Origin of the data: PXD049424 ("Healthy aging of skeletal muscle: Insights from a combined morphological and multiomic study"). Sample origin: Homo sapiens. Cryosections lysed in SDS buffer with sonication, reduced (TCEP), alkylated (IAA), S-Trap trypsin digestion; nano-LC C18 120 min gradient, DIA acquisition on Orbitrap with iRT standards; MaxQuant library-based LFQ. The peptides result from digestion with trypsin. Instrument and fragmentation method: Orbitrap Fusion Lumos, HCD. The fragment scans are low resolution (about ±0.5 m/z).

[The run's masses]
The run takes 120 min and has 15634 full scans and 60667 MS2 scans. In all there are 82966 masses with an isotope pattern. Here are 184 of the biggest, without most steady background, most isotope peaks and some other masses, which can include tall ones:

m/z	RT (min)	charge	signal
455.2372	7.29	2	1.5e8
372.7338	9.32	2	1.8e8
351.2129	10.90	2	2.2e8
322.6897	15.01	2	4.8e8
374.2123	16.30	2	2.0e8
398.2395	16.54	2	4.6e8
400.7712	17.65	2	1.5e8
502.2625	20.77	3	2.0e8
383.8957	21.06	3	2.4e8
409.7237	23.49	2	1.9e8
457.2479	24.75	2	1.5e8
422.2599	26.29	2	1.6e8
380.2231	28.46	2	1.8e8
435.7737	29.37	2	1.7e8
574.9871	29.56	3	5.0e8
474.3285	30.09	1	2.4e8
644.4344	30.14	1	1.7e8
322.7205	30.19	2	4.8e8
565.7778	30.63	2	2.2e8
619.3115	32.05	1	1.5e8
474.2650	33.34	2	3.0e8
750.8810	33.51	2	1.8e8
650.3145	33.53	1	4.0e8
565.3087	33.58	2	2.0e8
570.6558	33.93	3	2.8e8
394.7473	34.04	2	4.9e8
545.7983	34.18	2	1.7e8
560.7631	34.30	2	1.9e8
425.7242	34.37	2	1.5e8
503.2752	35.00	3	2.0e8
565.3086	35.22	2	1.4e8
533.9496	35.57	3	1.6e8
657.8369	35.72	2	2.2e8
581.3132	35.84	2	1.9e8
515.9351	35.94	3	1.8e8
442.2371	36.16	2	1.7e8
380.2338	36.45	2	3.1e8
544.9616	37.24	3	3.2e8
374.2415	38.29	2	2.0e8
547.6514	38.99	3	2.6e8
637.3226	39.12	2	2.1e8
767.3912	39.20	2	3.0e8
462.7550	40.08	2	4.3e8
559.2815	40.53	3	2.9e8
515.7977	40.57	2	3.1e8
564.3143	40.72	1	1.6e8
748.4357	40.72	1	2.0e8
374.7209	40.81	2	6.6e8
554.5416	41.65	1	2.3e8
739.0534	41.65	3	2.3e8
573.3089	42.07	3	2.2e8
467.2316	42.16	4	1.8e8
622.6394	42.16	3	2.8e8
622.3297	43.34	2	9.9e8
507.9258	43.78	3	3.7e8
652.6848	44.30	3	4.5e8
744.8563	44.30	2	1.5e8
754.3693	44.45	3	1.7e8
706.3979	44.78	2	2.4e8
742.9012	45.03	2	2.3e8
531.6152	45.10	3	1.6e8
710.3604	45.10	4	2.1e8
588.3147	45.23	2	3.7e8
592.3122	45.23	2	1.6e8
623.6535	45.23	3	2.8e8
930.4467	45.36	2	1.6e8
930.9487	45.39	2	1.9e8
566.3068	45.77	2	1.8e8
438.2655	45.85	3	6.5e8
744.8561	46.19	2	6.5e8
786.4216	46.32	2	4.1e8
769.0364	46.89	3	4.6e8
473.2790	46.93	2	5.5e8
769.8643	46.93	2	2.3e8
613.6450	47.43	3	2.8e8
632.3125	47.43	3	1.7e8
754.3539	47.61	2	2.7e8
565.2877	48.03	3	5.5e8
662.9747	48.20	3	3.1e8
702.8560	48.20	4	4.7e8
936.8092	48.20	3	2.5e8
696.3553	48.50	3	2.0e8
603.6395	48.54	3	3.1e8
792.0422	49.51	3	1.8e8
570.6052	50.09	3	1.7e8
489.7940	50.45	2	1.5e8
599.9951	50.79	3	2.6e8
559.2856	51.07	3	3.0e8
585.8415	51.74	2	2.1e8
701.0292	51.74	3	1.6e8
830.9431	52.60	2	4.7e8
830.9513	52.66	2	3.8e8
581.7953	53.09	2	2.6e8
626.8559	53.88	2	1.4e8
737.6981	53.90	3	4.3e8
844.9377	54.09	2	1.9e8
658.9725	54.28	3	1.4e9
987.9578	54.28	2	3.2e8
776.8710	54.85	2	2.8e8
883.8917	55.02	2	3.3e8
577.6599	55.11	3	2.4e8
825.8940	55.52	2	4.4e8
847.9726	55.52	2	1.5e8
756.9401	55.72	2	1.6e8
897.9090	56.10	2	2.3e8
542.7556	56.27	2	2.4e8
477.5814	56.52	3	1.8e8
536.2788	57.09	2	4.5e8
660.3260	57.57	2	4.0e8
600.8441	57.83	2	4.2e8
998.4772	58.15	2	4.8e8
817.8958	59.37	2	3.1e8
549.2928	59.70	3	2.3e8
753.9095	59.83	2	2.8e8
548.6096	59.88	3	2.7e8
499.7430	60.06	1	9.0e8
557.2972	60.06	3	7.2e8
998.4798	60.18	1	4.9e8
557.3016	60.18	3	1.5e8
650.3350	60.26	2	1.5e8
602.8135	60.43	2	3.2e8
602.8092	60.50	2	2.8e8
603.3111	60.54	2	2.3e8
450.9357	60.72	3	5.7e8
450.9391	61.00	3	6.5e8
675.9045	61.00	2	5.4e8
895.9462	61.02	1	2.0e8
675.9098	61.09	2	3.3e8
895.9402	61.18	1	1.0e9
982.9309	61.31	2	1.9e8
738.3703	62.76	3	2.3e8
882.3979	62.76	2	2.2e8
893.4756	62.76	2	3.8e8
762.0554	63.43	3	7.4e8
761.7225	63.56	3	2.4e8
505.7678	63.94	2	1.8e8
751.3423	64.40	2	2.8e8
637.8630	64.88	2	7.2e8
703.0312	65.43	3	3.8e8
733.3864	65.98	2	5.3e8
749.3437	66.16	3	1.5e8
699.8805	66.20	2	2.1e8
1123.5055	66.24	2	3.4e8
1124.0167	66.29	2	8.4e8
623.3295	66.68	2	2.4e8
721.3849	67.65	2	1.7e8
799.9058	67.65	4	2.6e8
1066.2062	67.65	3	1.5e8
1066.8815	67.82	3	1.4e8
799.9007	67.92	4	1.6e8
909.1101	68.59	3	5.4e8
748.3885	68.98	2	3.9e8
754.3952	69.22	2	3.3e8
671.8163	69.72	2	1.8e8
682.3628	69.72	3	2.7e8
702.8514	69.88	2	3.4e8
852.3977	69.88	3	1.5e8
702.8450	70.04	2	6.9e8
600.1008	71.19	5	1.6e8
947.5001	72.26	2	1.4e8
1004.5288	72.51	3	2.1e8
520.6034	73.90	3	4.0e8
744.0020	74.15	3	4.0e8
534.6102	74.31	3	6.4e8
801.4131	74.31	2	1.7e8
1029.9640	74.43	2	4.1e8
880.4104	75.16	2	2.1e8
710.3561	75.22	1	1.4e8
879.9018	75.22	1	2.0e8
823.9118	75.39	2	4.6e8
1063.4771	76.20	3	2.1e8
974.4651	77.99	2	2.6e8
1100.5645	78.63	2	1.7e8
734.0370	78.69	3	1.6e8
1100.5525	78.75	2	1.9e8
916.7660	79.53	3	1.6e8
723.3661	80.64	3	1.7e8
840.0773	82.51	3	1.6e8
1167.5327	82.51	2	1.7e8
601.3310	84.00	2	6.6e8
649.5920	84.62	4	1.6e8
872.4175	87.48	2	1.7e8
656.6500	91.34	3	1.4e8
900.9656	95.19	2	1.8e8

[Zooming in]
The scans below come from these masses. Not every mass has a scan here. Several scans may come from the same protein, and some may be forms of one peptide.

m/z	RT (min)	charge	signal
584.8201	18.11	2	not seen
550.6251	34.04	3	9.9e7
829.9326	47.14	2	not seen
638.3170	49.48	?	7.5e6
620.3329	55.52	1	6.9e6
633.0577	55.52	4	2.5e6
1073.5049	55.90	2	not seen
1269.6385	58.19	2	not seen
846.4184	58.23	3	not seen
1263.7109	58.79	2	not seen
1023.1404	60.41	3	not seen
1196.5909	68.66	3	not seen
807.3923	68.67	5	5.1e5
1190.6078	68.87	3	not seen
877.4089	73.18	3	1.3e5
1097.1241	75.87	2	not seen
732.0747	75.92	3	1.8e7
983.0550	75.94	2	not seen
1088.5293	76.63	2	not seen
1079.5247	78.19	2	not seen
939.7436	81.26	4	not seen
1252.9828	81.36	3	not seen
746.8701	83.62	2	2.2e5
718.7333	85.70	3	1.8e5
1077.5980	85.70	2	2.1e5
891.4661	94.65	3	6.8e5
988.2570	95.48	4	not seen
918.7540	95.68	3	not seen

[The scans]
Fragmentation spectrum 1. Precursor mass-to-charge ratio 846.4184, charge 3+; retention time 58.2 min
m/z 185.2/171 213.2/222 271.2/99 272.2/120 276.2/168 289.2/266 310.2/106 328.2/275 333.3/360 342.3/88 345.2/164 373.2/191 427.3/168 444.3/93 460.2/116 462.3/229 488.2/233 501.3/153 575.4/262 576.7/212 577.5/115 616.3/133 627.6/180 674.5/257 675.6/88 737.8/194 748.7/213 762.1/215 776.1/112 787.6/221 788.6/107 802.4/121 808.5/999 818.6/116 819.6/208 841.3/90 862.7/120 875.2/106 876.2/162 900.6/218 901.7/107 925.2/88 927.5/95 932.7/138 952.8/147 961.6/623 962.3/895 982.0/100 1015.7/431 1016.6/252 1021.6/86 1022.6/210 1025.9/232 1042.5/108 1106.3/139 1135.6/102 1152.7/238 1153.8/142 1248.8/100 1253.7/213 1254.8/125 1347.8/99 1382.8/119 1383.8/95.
Best candidate: DPDC[Carbamidomethyl]KPTIDLETHDIIVIEGEK (high, 99%)
Fragment matches: 808.5 -> y21+++, 961.6 -> y17++, 1015.7 -> y9, 333.3 -> y3, 328.2 -> b3, 575.4 -> y5, 674.5 -> y6, 1016.6 -> y9 isotope, 1152.7 -> y10, 488.2 -> b4, 1025.9 -> y18++, 462.3 -> y4, 213.2 -> b2, 787.6 -> y7, 900.6 -> y8, 762.1 -> b13++, 748.7 -> y13++, 1253.7 -> y11, 819.6 -> b14++, 737.8 -> y19+++, 627.6 -> y11++, 185.2 -> a2, 276.2 -> y2, 876.2 -> b15++, 1153.8 -> y10 isotope, 932.7 -> b16++, 616.3 -> b5, 1254.8 -> y11 isotope, 862.7 -> y15++, 1382.8 -> y12, 460.2 -> a4, 776.1 -> y20+++, 1042.5 -> b9, 901.7 -> y8 isotope, 788.6 -> y7 isotope, 310.2 -> b3-H2O, 982.0 -> b17++, 1383.8 -> y12 isotope, 927.5 -> b8, 444.3 -> y4-H2O, 675.6 -> y6 isotope

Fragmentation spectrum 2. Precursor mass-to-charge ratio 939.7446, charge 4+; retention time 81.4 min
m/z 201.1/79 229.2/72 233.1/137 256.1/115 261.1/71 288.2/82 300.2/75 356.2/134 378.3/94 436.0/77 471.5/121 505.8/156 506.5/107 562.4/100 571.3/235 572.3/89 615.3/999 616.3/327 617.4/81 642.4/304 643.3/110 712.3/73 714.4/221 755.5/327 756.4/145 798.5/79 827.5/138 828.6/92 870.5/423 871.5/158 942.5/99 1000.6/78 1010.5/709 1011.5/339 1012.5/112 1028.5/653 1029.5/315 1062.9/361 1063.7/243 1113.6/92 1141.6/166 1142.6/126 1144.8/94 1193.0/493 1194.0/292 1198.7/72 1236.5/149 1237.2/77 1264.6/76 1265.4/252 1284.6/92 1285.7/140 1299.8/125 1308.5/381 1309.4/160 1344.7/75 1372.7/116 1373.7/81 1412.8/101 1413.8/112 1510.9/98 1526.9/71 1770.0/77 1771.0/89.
Best candidate: RGDEIALDASISGSPYPTITWIKDENVIVPEEIK (high, 99%)
Fragment matches: 615.3 -> y5, 1010.5 -> b10-H2O, 1028.5 -> b10, 1193.0 -> y20++, 870.5 -> b8, 1308.5 -> y23++, 1062.9 -> y18++ or y29+++, 1011.5 -> b10-H2O isotope, 616.3 -> y5 isotope, 755.5 -> b7, 1029.5 -> b10 isotope, 642.4 -> b6, 571.3 -> b5, 714.4 -> y6, 1141.6 -> b11, 871.5 -> b8 isotope, 1236.5 -> y21++ or b23++, 756.4 -> b7 isotope, 827.5 -> y7, 1142.6 -> b11 isotope, 471.5 -> b9++, 1372.7 -> b14, 1412.8 -> y12, 378.3 -> b7++, 828.6 -> y7 isotope, 1284.6 -> y11, 1113.6 -> a11, 572.3 -> b5 isotope, 1373.7 -> b14 isotope, 1000.6 -> a10, 436.0 -> b8++, 1264.6 -> y22++, 1344.7 -> a14

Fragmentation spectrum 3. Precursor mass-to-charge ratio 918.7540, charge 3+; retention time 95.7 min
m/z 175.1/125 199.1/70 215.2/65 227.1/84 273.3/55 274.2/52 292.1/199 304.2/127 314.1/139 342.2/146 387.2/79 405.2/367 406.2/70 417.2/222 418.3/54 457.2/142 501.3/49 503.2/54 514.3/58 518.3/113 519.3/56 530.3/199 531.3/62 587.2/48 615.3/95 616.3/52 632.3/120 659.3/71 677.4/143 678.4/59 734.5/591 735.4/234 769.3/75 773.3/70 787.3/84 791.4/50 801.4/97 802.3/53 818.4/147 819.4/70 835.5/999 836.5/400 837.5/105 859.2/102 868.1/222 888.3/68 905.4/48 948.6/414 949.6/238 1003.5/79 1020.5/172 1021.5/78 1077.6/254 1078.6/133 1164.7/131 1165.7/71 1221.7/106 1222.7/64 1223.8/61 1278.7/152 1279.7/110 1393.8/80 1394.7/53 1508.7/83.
Best candidate: MC[Carbamidomethyl]LLNWSDPEDDGGSEITGFIIER (high, 99%)
Fragment matches: 835.5 -> y7, 734.5 -> y6, 948.6 -> y8, 836.5 -> y7 isotope, 405.2 -> b3, 1077.6 -> y9, 949.6 -> y8 isotope, 735.4 -> y6 isotope, 868.1 -> y16++, 417.2 -> y3, 530.3 -> y4, 292.1 -> b2, 1020.5 -> b8, 1278.7 -> y12, 818.4 -> b6, 677.4 -> y5, 1078.6 -> y9 isotope, 1164.7 -> y10, 304.2 -> y2, 175.1 -> y1, 632.3 -> b5, 518.3 -> b4, 1279.7 -> y12 isotope, 1221.7 -> y11, 859.2 -> y16-H2O++, 801.4 -> b6-NH3, 615.3 -> b5-NH3, 787.3 -> b14-H2O++ or b14-NH3++, 1508.7 -> y14, 1393.8 -> y13, 1003.5 -> b8-NH3, 387.2 -> b3-H2O, 1021.5 -> b8 isotope, 1165.7 -> y10 isotope, 406.2 -> b3 isotope, 888.3 -> b7-NH3, 1222.7 -> y11 isotope, 531.3 -> y4 isotope, 678.4 -> y5 isotope, 1394.7 -> y13 isotope, 802.3 -> b6-NH3 isotope, 905.4 -> b7

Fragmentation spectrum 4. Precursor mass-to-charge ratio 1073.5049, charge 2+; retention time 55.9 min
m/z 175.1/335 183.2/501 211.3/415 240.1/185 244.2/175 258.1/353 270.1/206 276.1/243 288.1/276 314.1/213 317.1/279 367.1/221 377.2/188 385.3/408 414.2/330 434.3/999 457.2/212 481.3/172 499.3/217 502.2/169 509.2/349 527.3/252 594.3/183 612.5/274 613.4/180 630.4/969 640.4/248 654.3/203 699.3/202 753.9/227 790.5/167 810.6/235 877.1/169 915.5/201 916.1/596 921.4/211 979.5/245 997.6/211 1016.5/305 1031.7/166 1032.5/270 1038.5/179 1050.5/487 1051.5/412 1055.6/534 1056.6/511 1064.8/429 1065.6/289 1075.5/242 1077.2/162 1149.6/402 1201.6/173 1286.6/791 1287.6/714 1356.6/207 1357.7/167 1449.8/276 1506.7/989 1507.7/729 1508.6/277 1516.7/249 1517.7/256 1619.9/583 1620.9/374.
Best candidate: N[Deamidated]GGSPIIGYHVEMC[Carbamidomethyl]PVGTEK (fairly high, 85%)
Fragment matches: 434.3 -> y4, 1506.7 -> y13, 630.4 -> y6, 1286.6 -> y11, 1507.7 -> y13 isotope, 1287.6 -> y11 isotope, 1619.9 -> y14, 1050.5 -> y9, 1064.8 -> prec-H2O++, 1051.5 -> y9 isotope, 1149.6 -> y10, 1620.9 -> y14 isotope, 509.2 -> b6-H2O, 414.2 -> b5, 317.1 -> b4, 1449.8 -> y12, 1032.5 -> y9-H2O, 1517.7 -> b14 isotope, 527.3 -> b6, 1516.7 -> b14, 640.4 -> b7, 979.5 -> b10-H2O, 276.1 -> y2, 810.6 -> y14++, 753.9 -> y13++, 499.3 -> a6, 921.4 -> y8, 997.6 -> b10, 1356.6 -> b13, 915.5 -> y16++, 377.2 -> y3, 790.5 -> y7, 1357.7 -> b13 isotope

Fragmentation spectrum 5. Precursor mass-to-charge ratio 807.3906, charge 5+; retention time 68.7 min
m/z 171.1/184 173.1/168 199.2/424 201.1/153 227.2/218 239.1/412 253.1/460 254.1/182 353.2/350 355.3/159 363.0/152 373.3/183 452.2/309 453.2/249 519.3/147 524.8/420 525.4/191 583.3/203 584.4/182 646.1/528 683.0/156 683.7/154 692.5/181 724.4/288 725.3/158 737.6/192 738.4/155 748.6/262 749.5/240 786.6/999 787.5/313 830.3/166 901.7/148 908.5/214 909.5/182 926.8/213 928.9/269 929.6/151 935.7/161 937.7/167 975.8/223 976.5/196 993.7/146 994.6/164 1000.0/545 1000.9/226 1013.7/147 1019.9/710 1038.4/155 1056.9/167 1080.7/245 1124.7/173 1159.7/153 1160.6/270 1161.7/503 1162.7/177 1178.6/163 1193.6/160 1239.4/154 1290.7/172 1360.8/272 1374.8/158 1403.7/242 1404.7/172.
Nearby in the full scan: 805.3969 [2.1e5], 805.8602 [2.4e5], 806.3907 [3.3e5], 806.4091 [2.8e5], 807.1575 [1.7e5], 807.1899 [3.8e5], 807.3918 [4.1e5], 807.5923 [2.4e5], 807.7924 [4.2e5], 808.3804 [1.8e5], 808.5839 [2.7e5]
Best candidate: AENEAGVGHPSEPTEILSIEDPTSPPSPPLDLHVTDAGR via the M+1 peak (low, 60%); alternatively AEN[Deamidated]EAGVGHPSEPTEILSIEDPTSPPSPPLDLHVTDAGR (very low, 30%)
Fragment matches for the leading candidate: 786.6 -> y15++, 646.1 -> y12++, 1360.8 -> y13-NH3, 525.4 -> b11++, 1290.7 -> y12, 173.1 -> a2, 1056.9 -> y30+++, 1178.6 -> b12, 1193.6 -> y11, 738.4 -> y7-NH3 or y14++, 201.1 -> b2, 519.3 -> y5

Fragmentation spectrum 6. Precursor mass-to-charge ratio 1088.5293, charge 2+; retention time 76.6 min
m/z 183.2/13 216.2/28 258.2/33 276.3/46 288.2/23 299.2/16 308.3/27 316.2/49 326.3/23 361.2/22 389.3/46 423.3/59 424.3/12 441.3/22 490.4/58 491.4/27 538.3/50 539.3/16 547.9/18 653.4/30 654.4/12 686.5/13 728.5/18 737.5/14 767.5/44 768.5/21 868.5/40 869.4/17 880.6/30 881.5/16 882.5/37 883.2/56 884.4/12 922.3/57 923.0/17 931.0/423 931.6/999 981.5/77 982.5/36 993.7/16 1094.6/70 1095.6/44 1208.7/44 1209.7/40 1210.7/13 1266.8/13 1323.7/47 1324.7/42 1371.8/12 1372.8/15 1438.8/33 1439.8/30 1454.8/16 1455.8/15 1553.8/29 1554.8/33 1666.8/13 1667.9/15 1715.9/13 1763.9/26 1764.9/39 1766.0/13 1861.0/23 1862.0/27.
Best candidate: WEPPLDDGGSEIINYTLEK (high, 99%)
Fragment matches: 931.0 -> y17++, 490.4 -> y4, 316.2 -> b2, 1323.7 -> y12, 389.3 -> y3, 276.3 -> y2, 767.5 -> y6, 1324.7 -> y12 isotope, 258.2 -> y2-H2O, 1554.8 -> y14 isotope, 1438.8 -> y13, 880.6 -> y7, 653.4 -> y5, 1439.8 -> y13 isotope, 1553.8 -> y14, 1862.0 -> y17 isotope, 1763.9 -> y16, 1861.0 -> y17, 288.2 -> a2, 768.5 -> y6 isotope, 881.5 -> y7 isotope, 993.7 -> y8, 654.4 -> y5 isotope

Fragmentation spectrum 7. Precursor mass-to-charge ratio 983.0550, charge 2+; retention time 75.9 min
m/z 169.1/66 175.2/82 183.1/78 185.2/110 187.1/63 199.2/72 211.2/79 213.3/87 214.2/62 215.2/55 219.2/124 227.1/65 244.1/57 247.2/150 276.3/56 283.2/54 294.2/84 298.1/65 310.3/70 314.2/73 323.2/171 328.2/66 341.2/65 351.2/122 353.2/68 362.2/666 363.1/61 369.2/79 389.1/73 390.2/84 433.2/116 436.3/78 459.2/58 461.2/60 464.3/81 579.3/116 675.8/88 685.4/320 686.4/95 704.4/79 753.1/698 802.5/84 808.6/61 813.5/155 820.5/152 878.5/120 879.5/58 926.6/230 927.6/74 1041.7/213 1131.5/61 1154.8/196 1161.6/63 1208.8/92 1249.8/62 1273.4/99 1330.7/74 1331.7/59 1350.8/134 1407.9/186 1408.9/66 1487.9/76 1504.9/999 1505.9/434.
Best candidate: VFDVPGPVLDLKPVVTNR (fairly high, 90%)
Fragment matches: 1504.9 -> y14, 753.1 -> y14++, 362.2 -> b3, 1505.9 -> y14 isotope, 685.4 -> y6, 926.6 -> y8, 1041.7 -> y9, 1154.8 -> y10, 1407.9 -> y13, 813.5 -> y7, 247.2 -> b2, 1350.8 -> y12, 219.2 -> a2, 433.2 -> a4, 686.4 -> y6 isotope, 390.2 -> y3, 802.5 -> y15++, 175.2 -> y1, 704.4 -> y13++, 1487.9 -> y14-NH3, 927.6 -> y8 isotope, 1408.9 -> y13 isotope, 363.1 -> b3 isotope, 461.2 -> b4

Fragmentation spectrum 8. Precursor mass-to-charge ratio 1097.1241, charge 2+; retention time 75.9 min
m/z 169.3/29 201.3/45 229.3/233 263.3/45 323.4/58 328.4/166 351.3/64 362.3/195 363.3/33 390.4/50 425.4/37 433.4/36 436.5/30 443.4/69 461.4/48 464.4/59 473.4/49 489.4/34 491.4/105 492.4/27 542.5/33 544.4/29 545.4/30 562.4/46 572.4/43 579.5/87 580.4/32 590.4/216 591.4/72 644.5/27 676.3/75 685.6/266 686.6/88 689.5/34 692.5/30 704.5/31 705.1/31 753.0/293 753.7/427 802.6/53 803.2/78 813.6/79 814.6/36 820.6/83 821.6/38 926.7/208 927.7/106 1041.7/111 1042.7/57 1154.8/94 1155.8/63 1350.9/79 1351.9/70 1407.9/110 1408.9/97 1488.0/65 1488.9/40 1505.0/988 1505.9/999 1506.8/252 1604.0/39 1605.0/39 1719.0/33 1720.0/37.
Relative to scan 7, the neutral mass is about 228.14 Da heavier. The peaks in common include scan 7's y9, y10, y12, y13, y13++, y14, y14++ and y15++. Shifted by that mass: scan 7's b3 to 590.4 (b5 here), b4 to 689.5 (b6 here).
Best candidate: VEVFDVPGPVLDLKPVVTNR (high, 99%)
Fragment matches: 1505.9 -> y14 isotope, 1505.0 -> y14, 753.0 -> y14++, 685.6 -> y6, 229.3 -> b2, 590.4 -> b5, 926.7 -> y8, 328.4 -> b3, 1041.7 -> y9, 1407.9 -> y13, 927.7 -> y8 isotope, 1408.9 -> y13 isotope, 1154.8 -> y10, 686.6 -> y6 isotope, 813.6 -> y7, 1350.9 -> y12, 591.4 -> b5 isotope, 1351.9 -> y12 isotope, 1488.0 -> y14-NH3, 1155.8 -> y10 isotope, 1042.7 -> y9 isotope, 802.6 -> y15++, 390.4 -> y3, 562.4 -> a5, 201.3 -> a2, 572.4 -> b5-H2O, 1488.9 -> y14-NH3 isotope, 1604.0 -> y15, 1605.0 -> y15 isotope, 1720.0 -> y16 isotope, 814.6 -> y7 isotope, 689.5 -> b6, 489.4 -> y4, 1719.0 -> y16, 704.5 -> y13++

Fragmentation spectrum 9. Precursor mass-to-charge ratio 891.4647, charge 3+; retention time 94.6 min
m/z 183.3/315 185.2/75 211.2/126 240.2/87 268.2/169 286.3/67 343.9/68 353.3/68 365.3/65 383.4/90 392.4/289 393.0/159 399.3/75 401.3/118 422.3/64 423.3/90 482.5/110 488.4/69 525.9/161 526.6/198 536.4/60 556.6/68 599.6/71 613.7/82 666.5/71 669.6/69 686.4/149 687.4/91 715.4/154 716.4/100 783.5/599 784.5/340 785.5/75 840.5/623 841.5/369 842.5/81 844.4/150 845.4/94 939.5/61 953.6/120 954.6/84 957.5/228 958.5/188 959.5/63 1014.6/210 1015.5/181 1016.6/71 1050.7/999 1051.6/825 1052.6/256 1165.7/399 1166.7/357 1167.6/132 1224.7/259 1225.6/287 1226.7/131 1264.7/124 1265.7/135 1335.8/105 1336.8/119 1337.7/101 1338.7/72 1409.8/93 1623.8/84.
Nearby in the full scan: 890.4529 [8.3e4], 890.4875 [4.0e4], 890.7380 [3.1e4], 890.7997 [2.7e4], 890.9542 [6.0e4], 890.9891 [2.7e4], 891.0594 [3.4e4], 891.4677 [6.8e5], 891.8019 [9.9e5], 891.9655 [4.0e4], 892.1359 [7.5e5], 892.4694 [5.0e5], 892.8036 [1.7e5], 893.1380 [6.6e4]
Best candidate: FGC[Carbamidomethyl]GPPVEIGPILAVDPLGPPTSPER (high, 99%)
Fragment matches: 1050.7 -> y10, 1051.6 -> y10 isotope, 840.5 -> y8, 783.5 -> y7, 1165.7 -> y11, 841.5 -> y8 isotope, 1166.7 -> y11 isotope, 784.5 -> y7 isotope, 183.3 -> b3++, 392.4 -> y7++, 1224.7 -> b12, 957.5 -> b9, 1014.6 -> b10, 525.9 -> y10++, 715.4 -> b7, 844.4 -> b8, 686.4 -> y6, 1264.7 -> y12, 953.6 -> y9, 401.3 -> y3, 1335.8 -> y13, 845.4 -> b8 isotope, 383.4 -> y3-H2O or y7-H2O++, 954.6 -> y9 isotope, 669.6 -> b13++, 488.4 -> y4, 343.9 -> y6++, 286.3 -> y2-H2O, 365.3 -> b3, 422.3 -> b4, 939.5 -> b9-H2O

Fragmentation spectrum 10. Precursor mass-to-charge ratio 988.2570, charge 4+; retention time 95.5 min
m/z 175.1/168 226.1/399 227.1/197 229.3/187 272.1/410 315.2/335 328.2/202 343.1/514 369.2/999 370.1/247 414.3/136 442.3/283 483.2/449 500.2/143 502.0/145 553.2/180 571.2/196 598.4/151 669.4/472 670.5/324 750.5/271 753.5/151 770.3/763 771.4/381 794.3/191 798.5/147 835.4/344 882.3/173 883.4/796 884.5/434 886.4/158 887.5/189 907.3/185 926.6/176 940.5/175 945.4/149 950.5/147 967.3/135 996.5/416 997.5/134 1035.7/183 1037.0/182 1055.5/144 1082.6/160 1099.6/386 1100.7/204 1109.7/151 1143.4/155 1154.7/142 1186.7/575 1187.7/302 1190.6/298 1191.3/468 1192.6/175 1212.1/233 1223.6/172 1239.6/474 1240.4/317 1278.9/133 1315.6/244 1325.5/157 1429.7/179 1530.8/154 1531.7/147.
Best candidate: ATAVVEVNVLDKPGPPAAFDITDVTNESCLLTWNPPR (high, 99%)
Fragment matches: 369.2 -> y3, 883.4 -> y7 or b9, 770.3 -> y6, 1186.7 -> y10, 343.1 -> b4, 1239.6 -> b12, 669.4 -> y5, 483.2 -> y4, 996.5 -> y8 or b10, 272.1 -> y2, 226.1 -> b3-H2O, 1099.6 -> y9, 771.4 -> y6 isotope, 315.2 -> a4, 1187.7 -> y10 isotope, 442.3 -> b5 or y7++, 370.1 -> y3 isotope, 1315.6 -> y11, 1100.7 -> y9 isotope, 571.2 -> b6, 553.2 -> b6-H2O, 1429.7 -> y12, 175.1 -> y1, 1530.8 -> y13, 1531.7 -> y13 isotope, 414.3 -> a5, 1278.9 -> y23++

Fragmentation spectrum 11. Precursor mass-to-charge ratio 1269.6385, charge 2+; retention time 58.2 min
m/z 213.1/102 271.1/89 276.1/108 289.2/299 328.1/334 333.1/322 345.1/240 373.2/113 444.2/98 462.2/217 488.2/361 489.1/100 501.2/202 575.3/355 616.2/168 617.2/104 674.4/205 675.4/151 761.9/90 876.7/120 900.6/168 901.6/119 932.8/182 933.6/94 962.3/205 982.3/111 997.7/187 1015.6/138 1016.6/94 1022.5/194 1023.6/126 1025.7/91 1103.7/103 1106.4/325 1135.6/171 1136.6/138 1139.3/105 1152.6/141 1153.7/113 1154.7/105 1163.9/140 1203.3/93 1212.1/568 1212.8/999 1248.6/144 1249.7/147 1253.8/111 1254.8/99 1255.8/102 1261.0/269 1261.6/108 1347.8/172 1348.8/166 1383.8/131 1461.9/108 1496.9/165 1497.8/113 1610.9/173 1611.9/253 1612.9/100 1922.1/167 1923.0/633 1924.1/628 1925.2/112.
Best candidate: DPDC[Carbamidomethyl]KPTIDLETHDIIVIEGEK via the M+1 peak (fairly high, 90%)
Fragment matches: 1212.1 -> y21++, 488.2 -> b4, 575.3 -> y5, 328.1 -> b3, 333.1 -> y3, 462.2 -> y4, 674.4 -> y6, 1610.9 -> y14, 1135.6 -> y10-NH3, 616.2 -> b5, 900.6 -> y8, 1922.1 -> y17, 1152.6 -> y10, 1136.6 -> y10-NH3 isotope, 1015.6 -> y9, 901.6 -> y8 isotope, 1153.7 -> y10 isotope, 1253.8 -> y11, 276.1 -> y2, 213.1 -> b2, 489.1 -> b4 isotope, 1254.8 -> y11 isotope, 444.2 -> y4-H2O, 1016.6 -> y9 isotope, 1025.7 -> y18++, 761.9 -> b13++

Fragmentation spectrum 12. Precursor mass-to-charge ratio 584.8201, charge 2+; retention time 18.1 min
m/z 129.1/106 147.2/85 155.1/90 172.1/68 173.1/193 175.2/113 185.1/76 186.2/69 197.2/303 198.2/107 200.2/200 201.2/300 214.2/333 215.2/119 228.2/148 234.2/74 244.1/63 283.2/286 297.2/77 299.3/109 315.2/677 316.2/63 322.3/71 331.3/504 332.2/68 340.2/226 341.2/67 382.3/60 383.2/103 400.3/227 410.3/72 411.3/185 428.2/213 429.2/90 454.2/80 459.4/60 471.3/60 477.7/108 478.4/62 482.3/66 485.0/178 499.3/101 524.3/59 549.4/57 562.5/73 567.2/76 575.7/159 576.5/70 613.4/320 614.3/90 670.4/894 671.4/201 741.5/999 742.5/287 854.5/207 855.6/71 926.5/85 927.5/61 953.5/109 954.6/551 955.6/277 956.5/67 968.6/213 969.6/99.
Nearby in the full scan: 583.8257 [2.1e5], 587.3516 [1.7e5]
Best candidate: AENLAGPGKPSK (high, 99%)
Fragment matches: 741.5 -> y8, 670.4 -> y7, 315.2 -> b3, 331.3 -> y3, 613.4 -> y6, 201.2 -> b2, 742.5 -> y8 isotope, 400.3 -> a4, 968.6 -> y10, 428.2 -> b4, 854.5 -> y9, 671.4 -> y7 isotope, 173.1 -> a2, 411.3 -> b4-NH3, 485.0 -> y10++, 575.7 -> prec-H2O++, 129.1 -> y1-H2O, 499.3 -> b5, 969.6 -> y10 isotope, 614.3 -> y6 isotope, 147.2 -> y1, 297.2 -> b3-H2O, 234.2 -> y2, 410.3 -> b4-H2O, 855.6 -> y9 isotope, 482.3 -> b5-NH3, 459.4 -> y4, 471.3 -> a5, 549.4 -> y11++

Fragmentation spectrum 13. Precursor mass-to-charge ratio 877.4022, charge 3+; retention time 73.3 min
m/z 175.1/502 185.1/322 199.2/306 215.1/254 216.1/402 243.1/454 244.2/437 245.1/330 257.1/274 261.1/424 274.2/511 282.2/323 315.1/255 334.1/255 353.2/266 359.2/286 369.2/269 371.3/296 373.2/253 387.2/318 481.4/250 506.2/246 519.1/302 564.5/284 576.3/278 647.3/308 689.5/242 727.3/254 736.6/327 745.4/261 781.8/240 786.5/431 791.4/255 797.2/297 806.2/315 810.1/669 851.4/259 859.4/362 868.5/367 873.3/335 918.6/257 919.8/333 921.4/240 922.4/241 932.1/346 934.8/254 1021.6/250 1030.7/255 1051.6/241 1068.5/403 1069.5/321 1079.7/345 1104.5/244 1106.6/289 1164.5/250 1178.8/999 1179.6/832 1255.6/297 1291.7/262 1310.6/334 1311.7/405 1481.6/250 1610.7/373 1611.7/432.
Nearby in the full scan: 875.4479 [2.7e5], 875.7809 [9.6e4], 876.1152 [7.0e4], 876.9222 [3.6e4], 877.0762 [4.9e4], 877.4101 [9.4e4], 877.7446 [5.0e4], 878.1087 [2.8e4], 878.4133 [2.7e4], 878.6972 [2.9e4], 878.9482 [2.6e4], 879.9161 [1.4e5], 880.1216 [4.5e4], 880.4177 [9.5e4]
Best candidate: LC[Carbamidomethyl]PTTSFLVENLDEHQ[Deamidated]MYEFR (very low, 25%); alternatively LC[Carbamidomethyl]PTTSFLVEN[Deamidated]LDEHQMYEFR (very low, 15%)
Fragment matches for the leading candidate: 274.2 -> b2, 175.1 -> y1, 1611.7 -> y12, 786.5 -> y19+++, 806.2 -> y12++, 1255.6 -> y9, 371.3 -> b3, 353.2 -> b3-H2O, 745.4 -> y5, 727.3 -> y5-H2O, 373.2 -> y5++, 506.2 -> y7++

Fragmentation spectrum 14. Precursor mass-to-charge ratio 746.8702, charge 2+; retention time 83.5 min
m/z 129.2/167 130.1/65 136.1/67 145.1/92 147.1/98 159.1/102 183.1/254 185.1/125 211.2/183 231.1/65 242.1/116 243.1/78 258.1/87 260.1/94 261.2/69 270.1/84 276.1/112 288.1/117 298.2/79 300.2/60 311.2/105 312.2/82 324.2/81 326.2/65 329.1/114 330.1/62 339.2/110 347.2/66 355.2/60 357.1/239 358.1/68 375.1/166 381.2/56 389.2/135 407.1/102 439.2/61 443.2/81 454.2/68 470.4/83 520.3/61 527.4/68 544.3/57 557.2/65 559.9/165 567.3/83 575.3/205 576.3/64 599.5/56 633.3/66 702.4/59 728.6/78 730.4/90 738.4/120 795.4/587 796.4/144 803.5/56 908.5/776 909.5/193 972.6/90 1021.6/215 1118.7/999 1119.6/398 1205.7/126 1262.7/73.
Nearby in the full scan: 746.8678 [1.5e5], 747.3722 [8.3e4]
Best candidate: DN[Deamidated]GSPILGYWLEK (high, 98%)
Fragment matches: 1118.7 -> y9, 908.5 -> y7, 795.4 -> y6, 1119.6 -> y9 isotope, 357.1 -> b4-H2O, 1021.6 -> y8, 575.3 -> y4, 909.5 -> y7 isotope, 129.2 -> y1-H2O, 375.1 -> b4, 559.9 -> y9++, 796.4 -> y6 isotope, 389.2 -> y3, 1205.7 -> y10, 288.1 -> b3, 276.1 -> y2, 159.1 -> Imm-W, 147.1 -> y1, 260.1 -> a3, 258.1 -> y2-H2O, 270.1 -> b3-H2O, 567.3 -> b6-H2O, 1262.7 -> y11, 454.2 -> b5-H2O, 136.1 -> Imm-Y, 347.2 -> a4, 231.1 -> b2, 576.3 -> y4 isotope

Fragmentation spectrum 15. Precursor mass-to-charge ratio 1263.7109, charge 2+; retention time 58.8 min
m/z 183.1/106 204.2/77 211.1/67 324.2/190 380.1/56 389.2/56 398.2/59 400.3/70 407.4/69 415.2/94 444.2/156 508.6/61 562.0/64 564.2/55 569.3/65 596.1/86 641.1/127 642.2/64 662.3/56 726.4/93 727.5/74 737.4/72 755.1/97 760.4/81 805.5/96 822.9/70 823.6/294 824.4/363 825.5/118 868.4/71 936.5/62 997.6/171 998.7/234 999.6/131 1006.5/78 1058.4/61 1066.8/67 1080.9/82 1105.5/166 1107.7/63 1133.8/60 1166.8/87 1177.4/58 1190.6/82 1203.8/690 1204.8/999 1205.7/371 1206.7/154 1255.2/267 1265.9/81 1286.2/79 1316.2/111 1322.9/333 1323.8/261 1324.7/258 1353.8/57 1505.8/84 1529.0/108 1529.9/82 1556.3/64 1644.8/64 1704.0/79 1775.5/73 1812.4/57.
Best candidate: STEPILIKDPIDPPWPPGKPTVK via the M+1 peak (fairly high, 90%)
Fragment matches: 1203.8 -> y11, 1322.9 -> b12, 823.6 -> y8, 1323.8 -> b12 isotope, 997.6 -> b9, 444.2 -> y4, 1529.0 -> y14, 805.5 -> y8-H2O, 415.2 -> b4, 726.4 -> y7, 1529.9 -> y14 isotope, 1190.6 -> b11-NH3 or b22++, 1066.8 -> a10, 398.2 -> b4-NH3

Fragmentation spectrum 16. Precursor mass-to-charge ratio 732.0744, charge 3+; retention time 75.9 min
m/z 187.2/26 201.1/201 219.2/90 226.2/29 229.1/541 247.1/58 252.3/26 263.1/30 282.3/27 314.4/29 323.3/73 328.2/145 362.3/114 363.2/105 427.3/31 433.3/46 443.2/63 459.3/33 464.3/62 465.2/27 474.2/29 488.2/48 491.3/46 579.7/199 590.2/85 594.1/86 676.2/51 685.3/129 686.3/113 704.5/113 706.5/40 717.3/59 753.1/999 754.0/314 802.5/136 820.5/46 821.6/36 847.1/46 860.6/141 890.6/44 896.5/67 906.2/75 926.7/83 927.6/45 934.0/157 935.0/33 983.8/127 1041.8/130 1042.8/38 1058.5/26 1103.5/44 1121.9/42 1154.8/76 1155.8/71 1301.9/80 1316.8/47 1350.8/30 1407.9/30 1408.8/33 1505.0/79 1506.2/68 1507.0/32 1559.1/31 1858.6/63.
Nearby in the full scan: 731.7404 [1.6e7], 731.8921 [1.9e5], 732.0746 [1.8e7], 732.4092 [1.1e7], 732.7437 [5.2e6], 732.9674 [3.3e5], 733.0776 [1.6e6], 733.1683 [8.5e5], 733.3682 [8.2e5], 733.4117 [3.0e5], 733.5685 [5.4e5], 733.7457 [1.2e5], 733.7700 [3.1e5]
Best candidate: VEVFDVPGPVLDLKPVVTN[Deamidated]R (very low, 30%)
Fragment matches: 753.1 -> y14++, 229.1 -> b2, 201.1 -> a2, 934.0 -> y17++, 328.2 -> b3, 860.6 -> y16++, 983.8 -> y18++, 590.2 -> b5, 1408.8 -> y13

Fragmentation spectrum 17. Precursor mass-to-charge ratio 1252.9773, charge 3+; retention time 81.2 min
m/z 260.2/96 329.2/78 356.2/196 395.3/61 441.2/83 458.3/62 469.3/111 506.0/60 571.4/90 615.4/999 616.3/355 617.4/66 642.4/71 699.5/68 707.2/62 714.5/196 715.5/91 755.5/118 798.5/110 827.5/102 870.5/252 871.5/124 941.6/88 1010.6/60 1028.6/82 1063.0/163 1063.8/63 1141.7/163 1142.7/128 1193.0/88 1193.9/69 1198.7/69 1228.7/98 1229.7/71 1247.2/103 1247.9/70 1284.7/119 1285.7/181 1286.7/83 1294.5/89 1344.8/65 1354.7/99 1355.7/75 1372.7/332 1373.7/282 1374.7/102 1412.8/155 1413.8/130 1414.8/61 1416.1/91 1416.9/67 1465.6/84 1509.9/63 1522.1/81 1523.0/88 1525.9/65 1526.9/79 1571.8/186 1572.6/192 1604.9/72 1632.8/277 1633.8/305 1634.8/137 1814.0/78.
Best candidate: RGDEIALDASISGSPYPTITWIKDEN[Deamidated]VIVPEEIK (very low, 35%)
Fragment matches: 615.4 -> y5, 616.3 -> y5 isotope, 1372.7 -> b14, 1633.8 -> b16 isotope, 1373.7 -> b14 isotope, 1632.8 -> b16, 870.5 -> b8, 714.5 -> y6, 1571.8 -> b29++, 1285.7 -> y11 or b13, 1141.7 -> b11, 1063.0 -> y18++ or y29+++, 1413.8 -> y12, 1142.7 -> b11 isotope, 871.5 -> b8 isotope, 755.5 -> b7, 1247.2 -> prec-H2O+++, 827.5 -> y7, 1354.7 -> b14-H2O, 1228.7 -> b12, 260.2 -> y2, 1416.1 -> b26++, 715.5 -> y6 isotope, 571.4 -> b5, 1294.5 -> b24++, 1193.0 -> y20++, 941.6 -> b9, 441.2 -> b4-NH3, 1028.6 -> b10, 1526.9 -> y13, 1814.0 -> y15, 329.2 -> b3, 1604.9 -> a16, 1229.7 -> b12 isotope, 642.4 -> b6, 1344.8 -> a14, 1509.9 -> y13-NH3, 458.3 -> b4, 1414.8 -> y12 isotope, 1010.6 -> b10-H2O

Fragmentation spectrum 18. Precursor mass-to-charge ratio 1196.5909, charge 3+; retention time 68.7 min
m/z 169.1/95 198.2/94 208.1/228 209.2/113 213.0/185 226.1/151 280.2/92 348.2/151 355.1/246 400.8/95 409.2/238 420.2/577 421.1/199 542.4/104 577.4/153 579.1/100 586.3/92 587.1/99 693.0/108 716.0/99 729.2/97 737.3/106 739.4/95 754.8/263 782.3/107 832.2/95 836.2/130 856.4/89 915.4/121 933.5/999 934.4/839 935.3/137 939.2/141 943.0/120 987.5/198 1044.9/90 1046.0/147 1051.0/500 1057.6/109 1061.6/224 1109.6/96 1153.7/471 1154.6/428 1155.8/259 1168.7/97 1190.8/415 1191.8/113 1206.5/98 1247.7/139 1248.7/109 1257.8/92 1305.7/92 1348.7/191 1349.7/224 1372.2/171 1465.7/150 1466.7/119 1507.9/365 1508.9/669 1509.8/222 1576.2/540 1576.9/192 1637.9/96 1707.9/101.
Best candidate: QPPDPPVDVEVHNPTAEAMTITWKPPLYDGGSK via the M+1 peak (medium, 75%); alternatively QPPDPPVDVEVHN[Deamidated]PTAEAMTITWKPPLYDGGSK (very low, 10%)
Fragment matches for the leading candidate: 933.5 -> y9, 420.2 -> b4-H2O, 1153.7 -> y32+++, 208.1 -> b2-H2O, 1061.6 -> y10, 421.1 -> b4-H2O isotope, 1348.7 -> y12, 348.2 -> y4, 226.1 -> b2, 1247.7 -> y11, 836.2 -> y8, 1248.7 -> y11 isotope, 1057.6 -> b10-NH3, 782.3 -> y14++, 739.4 -> y7, 198.2 -> a2

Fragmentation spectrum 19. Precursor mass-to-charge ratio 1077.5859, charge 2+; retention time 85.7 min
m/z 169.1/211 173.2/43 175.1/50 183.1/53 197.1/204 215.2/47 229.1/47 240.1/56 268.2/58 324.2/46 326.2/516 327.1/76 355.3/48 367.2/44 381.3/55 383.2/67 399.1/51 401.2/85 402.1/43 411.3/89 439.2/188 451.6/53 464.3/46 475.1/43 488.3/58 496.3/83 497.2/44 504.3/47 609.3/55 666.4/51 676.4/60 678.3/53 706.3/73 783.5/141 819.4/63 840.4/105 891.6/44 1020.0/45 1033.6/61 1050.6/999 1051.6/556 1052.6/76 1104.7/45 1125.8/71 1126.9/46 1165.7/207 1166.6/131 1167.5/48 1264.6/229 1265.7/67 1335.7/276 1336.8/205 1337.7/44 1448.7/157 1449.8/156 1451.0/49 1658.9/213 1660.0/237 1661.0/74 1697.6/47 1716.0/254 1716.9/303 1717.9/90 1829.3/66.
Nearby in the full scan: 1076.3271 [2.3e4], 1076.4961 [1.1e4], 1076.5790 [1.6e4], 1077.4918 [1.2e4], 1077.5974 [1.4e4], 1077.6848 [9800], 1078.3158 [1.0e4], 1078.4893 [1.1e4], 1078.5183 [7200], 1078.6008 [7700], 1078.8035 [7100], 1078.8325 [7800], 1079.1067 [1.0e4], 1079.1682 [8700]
Compared with scan 9, the neutral mass is about 518.22 Da lighter. The peaks in common include scan 9's y3, y4, y7, y8, y10, y11, y12 and y13. Moved by the same mass: that scan's b7 to 197.1 (b2 here), b8 to 326.2 (b3 here), b9 to 439.2 (b4 here), b10 to 496.3 (b5 here), b12 to 706.3 (b7 here).
Best candidate: PVEIGPILAVDPLGPPTSPER (fairly high, 90%)
Fragment matches: 1050.6 -> y10, 1051.6 -> y10 isotope, 326.2 -> b3, 1716.9 -> y17 isotope, 1335.7 -> y13, 1716.0 -> y17, 1660.0 -> y16 isotope, 1264.6 -> y12, 1658.9 -> y16, 169.1 -> a2, 1165.7 -> y11, 1336.8 -> y13 isotope, 197.1 -> b2, 439.2 -> b4, 1448.7 -> y14, 1449.8 -> y14 isotope, 783.5 -> y7, 1166.6 -> y11 isotope, 840.4 -> y8, 411.3 -> a4, 401.2 -> y3, 496.3 -> b5, 706.3 -> b7, 1265.7 -> y12 isotope, 383.2 -> y3-H2O, 819.4 -> b8, 1033.6 -> y10-NH3, 488.3 -> y4, 175.1 -> y1, 1104.7 -> b11

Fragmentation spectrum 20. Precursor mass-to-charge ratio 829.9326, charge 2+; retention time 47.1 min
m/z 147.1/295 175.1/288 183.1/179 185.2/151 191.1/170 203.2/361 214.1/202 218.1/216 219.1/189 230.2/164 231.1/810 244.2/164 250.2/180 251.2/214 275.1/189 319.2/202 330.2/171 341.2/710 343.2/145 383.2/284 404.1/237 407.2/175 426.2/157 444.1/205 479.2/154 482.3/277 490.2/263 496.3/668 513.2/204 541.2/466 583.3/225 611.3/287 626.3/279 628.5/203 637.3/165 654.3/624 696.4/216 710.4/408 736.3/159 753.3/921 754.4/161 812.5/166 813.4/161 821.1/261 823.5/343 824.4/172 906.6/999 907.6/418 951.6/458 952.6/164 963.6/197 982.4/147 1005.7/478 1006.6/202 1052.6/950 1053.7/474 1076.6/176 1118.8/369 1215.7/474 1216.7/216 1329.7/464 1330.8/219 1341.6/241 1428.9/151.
Best candidate: C[Carbamidomethyl]NEHLVPILTYTAK (high, 99%)
Fragment matches: 906.6 -> y8, 753.3 -> b6, 654.3 -> b5, 1005.7 -> y9, 541.2 -> b4, 907.6 -> y8 isotope, 1118.8 -> y10, 147.1 -> y1, 626.3 -> a5, 482.3 -> y4, 821.1 -> prec-H2O++, 404.1 -> b3, 583.3 -> y5, 218.1 -> y2, 696.4 -> y6, 513.2 -> a4, 628.5 -> y11++, 319.2 -> y3, 1006.6 -> y9 isotope, 963.6 -> b8, 275.1 -> b2, 1076.6 -> b9, 637.3 -> b5-NH3, 754.4 -> b6 isotope, 736.3 -> b6-NH3

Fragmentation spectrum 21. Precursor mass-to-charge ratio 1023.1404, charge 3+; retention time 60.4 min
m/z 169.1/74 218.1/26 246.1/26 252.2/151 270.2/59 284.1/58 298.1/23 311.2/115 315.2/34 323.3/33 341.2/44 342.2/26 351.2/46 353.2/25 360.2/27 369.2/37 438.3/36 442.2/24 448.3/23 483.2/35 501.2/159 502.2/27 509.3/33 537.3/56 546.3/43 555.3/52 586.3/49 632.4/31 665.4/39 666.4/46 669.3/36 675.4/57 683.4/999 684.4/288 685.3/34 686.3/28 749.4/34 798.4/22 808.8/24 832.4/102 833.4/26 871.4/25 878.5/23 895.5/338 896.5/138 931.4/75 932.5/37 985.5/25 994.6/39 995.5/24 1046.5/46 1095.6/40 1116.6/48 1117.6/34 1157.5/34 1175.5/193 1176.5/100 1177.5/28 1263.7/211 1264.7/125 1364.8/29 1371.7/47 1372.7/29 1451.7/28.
Best candidate: C[Carbamidomethyl]GPGEPAYVDEPVNMSTPATVPDPPENVK (high, 99%)
Fragment matches: 683.4 -> y6, 895.5 -> y8, 684.4 -> y6 isotope, 1263.7 -> y12, 1175.5 -> b11, 501.2 -> b5, 896.5 -> y8 isotope, 1264.7 -> y12 isotope, 832.4 -> b8, 1176.5 -> b11 isotope, 931.4 -> b9, 586.3 -> y5, 1371.7 -> b13, 1046.5 -> b10, 666.4 -> y6-NH3, 1095.6 -> y10, 994.6 -> y9, 665.4 -> y6-H2O, 932.5 -> b9 isotope, 669.3 -> b7, 483.2 -> b5-H2O, 315.2 -> b3, 1157.5 -> b11-H2O, 632.4 -> y12++, 1372.7 -> b13 isotope, 1364.8 -> y13, 1451.7 -> y14, 360.2 -> y3, 502.2 -> b5 isotope, 246.1 -> y2, 218.1 -> b2, 833.4 -> b8 isotope, 995.5 -> y9 isotope, 448.3 -> y8++, 878.5 -> y8-NH3, 798.4 -> y7

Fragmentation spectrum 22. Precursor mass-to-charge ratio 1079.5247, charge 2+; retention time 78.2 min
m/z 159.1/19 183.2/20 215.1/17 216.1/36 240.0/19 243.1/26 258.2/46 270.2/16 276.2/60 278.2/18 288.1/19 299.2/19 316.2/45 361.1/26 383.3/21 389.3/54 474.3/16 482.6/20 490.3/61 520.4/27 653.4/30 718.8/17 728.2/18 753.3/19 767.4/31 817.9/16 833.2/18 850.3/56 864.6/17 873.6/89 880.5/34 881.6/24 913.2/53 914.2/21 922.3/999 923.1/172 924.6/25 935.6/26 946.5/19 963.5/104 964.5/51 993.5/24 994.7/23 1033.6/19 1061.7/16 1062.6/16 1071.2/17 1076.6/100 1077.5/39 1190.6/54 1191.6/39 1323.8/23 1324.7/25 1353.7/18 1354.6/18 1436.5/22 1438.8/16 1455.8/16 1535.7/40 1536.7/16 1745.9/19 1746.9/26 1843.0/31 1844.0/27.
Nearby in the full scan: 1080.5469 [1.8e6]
Against scan 6, the neutral mass is about 18.01 Da lighter. Recurring here: that scan's y2, y3, y4, y5, y6, y7, y8 and y12. Moved by the same mass, divided by the ion's charge: that scan's y14 to 1535.7, y17 to 1843.0, y17++ to 922.3.
Best candidate: WEPPLD[Dehydrated]DGGSEIINYTLEK (medium, 70%); alternatively WEPPLDD[Dehydrated]GGSEIINYTLEK (very low, 10%)
Fragment matches for the leading candidate: 922.3 -> y17++, 873.6 -> y16++, 490.3 -> y4, 276.2 -> y2, 389.3 -> y3, 258.2 -> y2-H2O, 316.2 -> b2, 1535.7 -> y14, 880.5 -> y7, 1843.0 -> y17, 767.4 -> y6, 653.4 -> y5, 1844.0 -> y17 isotope, 993.5 -> y8, 881.6 -> y7 isotope, 1323.8 -> y12, 1536.7 -> y14 isotope

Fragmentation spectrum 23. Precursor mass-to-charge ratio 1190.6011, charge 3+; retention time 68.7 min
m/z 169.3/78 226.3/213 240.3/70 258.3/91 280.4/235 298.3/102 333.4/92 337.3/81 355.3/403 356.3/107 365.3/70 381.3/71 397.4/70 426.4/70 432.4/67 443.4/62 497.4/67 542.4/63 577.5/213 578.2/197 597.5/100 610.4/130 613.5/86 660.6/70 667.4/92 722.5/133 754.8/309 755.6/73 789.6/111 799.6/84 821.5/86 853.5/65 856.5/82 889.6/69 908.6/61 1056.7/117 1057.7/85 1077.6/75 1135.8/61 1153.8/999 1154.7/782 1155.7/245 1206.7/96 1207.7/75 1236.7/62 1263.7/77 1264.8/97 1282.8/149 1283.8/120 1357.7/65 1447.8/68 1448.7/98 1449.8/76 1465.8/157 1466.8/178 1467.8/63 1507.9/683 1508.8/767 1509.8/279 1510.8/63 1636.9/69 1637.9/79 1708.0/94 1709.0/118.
Best candidate: VSAVNAAGEGPPGETQPVTVAEPQ[Deamidated]EPPAVELDVSVK (low, 50%); alternatively VSAVNAAGEGPPGETQ[Deamidated]PVTVAEPQEPPAVELDVSVK (very low, 20%); alternatively VSAVNAAGEGPPGETQPVTVAEPQEPPAVELDVSVK via the M+1 peak (very low, 15%)
Fragment matches for the leading candidate: 1153.8 -> y11, 1154.7 -> y11 isotope, 1508.8 -> y14, 754.8 -> y14++, 1509.8 -> y14 isotope, 577.5 -> y11++, 1466.8 -> b16 isotope, 1465.8 -> b16, 1282.8 -> y12, 1283.8 -> y12 isotope, 1709.0 -> y16, 1056.7 -> y10, 789.6 -> y7, 1448.7 -> b16-NH3, 1264.8 -> y12-H2O, 333.4 -> y3, 258.3 -> b3, 613.5 -> b7, 1057.7 -> y10 isotope, 799.6 -> b9, 856.5 -> b10, 1637.9 -> y15, 169.3 -> b2-H2O, 1449.8 -> b16-NH3 isotope, 240.3 -> b3-H2O, 660.6 -> y6, 1447.8 -> b16-H2O, 432.4 -> y4, 1357.7 -> y26++, 542.4 -> b6, 1236.7 -> b14, 443.4 -> a5

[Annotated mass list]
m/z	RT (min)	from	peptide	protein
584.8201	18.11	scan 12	AENLAGPGKPSK	TTN
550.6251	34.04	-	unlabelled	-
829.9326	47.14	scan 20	C[Carbamidomethyl]NEHLVPILTYTAK	TTN
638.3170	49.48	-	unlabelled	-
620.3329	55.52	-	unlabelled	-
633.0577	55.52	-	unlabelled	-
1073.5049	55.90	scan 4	N[Deamidated]GGSPIIGYHVEMC[Carbamidomethyl]PVGTEK	TTN
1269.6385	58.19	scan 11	DPDC[Carbamidomethyl]KPTIDLETHDIIVIEGEK via the M+1 peak	TTN
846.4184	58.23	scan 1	DPDC[Carbamidomethyl]KPTIDLETHDIIVIEGEK	TTN
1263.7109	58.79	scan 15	STEPILIKDPIDPPWPPGKPTVK via the M+1 peak	TTN
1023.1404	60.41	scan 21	C[Carbamidomethyl]GPGEPAYVDEPVNMSTPATVPDPPENVK	TTN
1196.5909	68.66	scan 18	QPPDPPVDVEVHNPTAEAMTITWKPPLYDGGSK via the M+1 peak (uncertain)	TTN
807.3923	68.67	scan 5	AENEAGVGHPSEPTEILSIEDPTSPPSPPLDLHVTDAGR via the M+1 peak (uncertain)	TTN
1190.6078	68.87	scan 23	VSAVNAAGEGPPGETQPVTVAEPQ[Deamidated]EPPAVELDVSVK (modification uncertain)	TTN
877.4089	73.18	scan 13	LC[Carbamidomethyl]PTTSFLVENLDEHQ[Deamidated]MYEFR (only a guess)	TTN, if the peptide is right
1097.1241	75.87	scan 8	VEVFDVPGPVLDLKPVVTNR	TTN
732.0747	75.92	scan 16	VEVFDVPGPVLDLKPVVTN[Deamidated]R (only a guess)	TTN, if the peptide is right
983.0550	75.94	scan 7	VFDVPGPVLDLKPVVTNR	TTN
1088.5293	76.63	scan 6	WEPPLDDGGSEIINYTLEK	TTN
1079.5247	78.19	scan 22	WEPPLD[Dehydrated]DGGSEIINYTLEK (site uncertain)	TTN
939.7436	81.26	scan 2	RGDEIALDASISGSPYPTITWIKDENVIVPEEIK	TTN
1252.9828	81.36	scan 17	RGDEIALDASISGSPYPTITWIKDEN[Deamidated]VIVPEEIK (only a guess)	TTN, if the peptide is right
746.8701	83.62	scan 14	DN[Deamidated]GSPILGYWLEK	TTN
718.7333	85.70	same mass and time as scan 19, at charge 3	PVEIGPILAVDPLGPPTSPER	TTN
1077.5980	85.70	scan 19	PVEIGPILAVDPLGPPTSPER	TTN
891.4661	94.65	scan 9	FGC[Carbamidomethyl]GPPVEIGPILAVDPLGPPTSPER	TTN
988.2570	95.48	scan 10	ATAVVEVNVLDKPGPPAAFDITDVTNESCLLTWNPPR	TTN
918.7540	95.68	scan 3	MC[Carbamidomethyl]LLNWSDPEDDGGSEITGFIIER	TTN

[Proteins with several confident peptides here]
- Scans 1, 2, 3, 4, 5, 6, 7, 8, 9, 10, 11, 12, 14, 15, 18, 19, 20, 21, 22 and 23: 18 peptides of Titin (TTN, Q8WZ42). These scans cover residues 14494-14522, 14699-14735, 14886-14920, 15187-15225, 15238-15257, 15309-15330, 15505-15537, 15556-15569, 15620-15653, 15749-15767, 15855-15867, 16003-16038, 16118-16137, 16139-16162 and 16202-16227 of its 34350 residues. Scans 13, 16 and 17 may belong here too.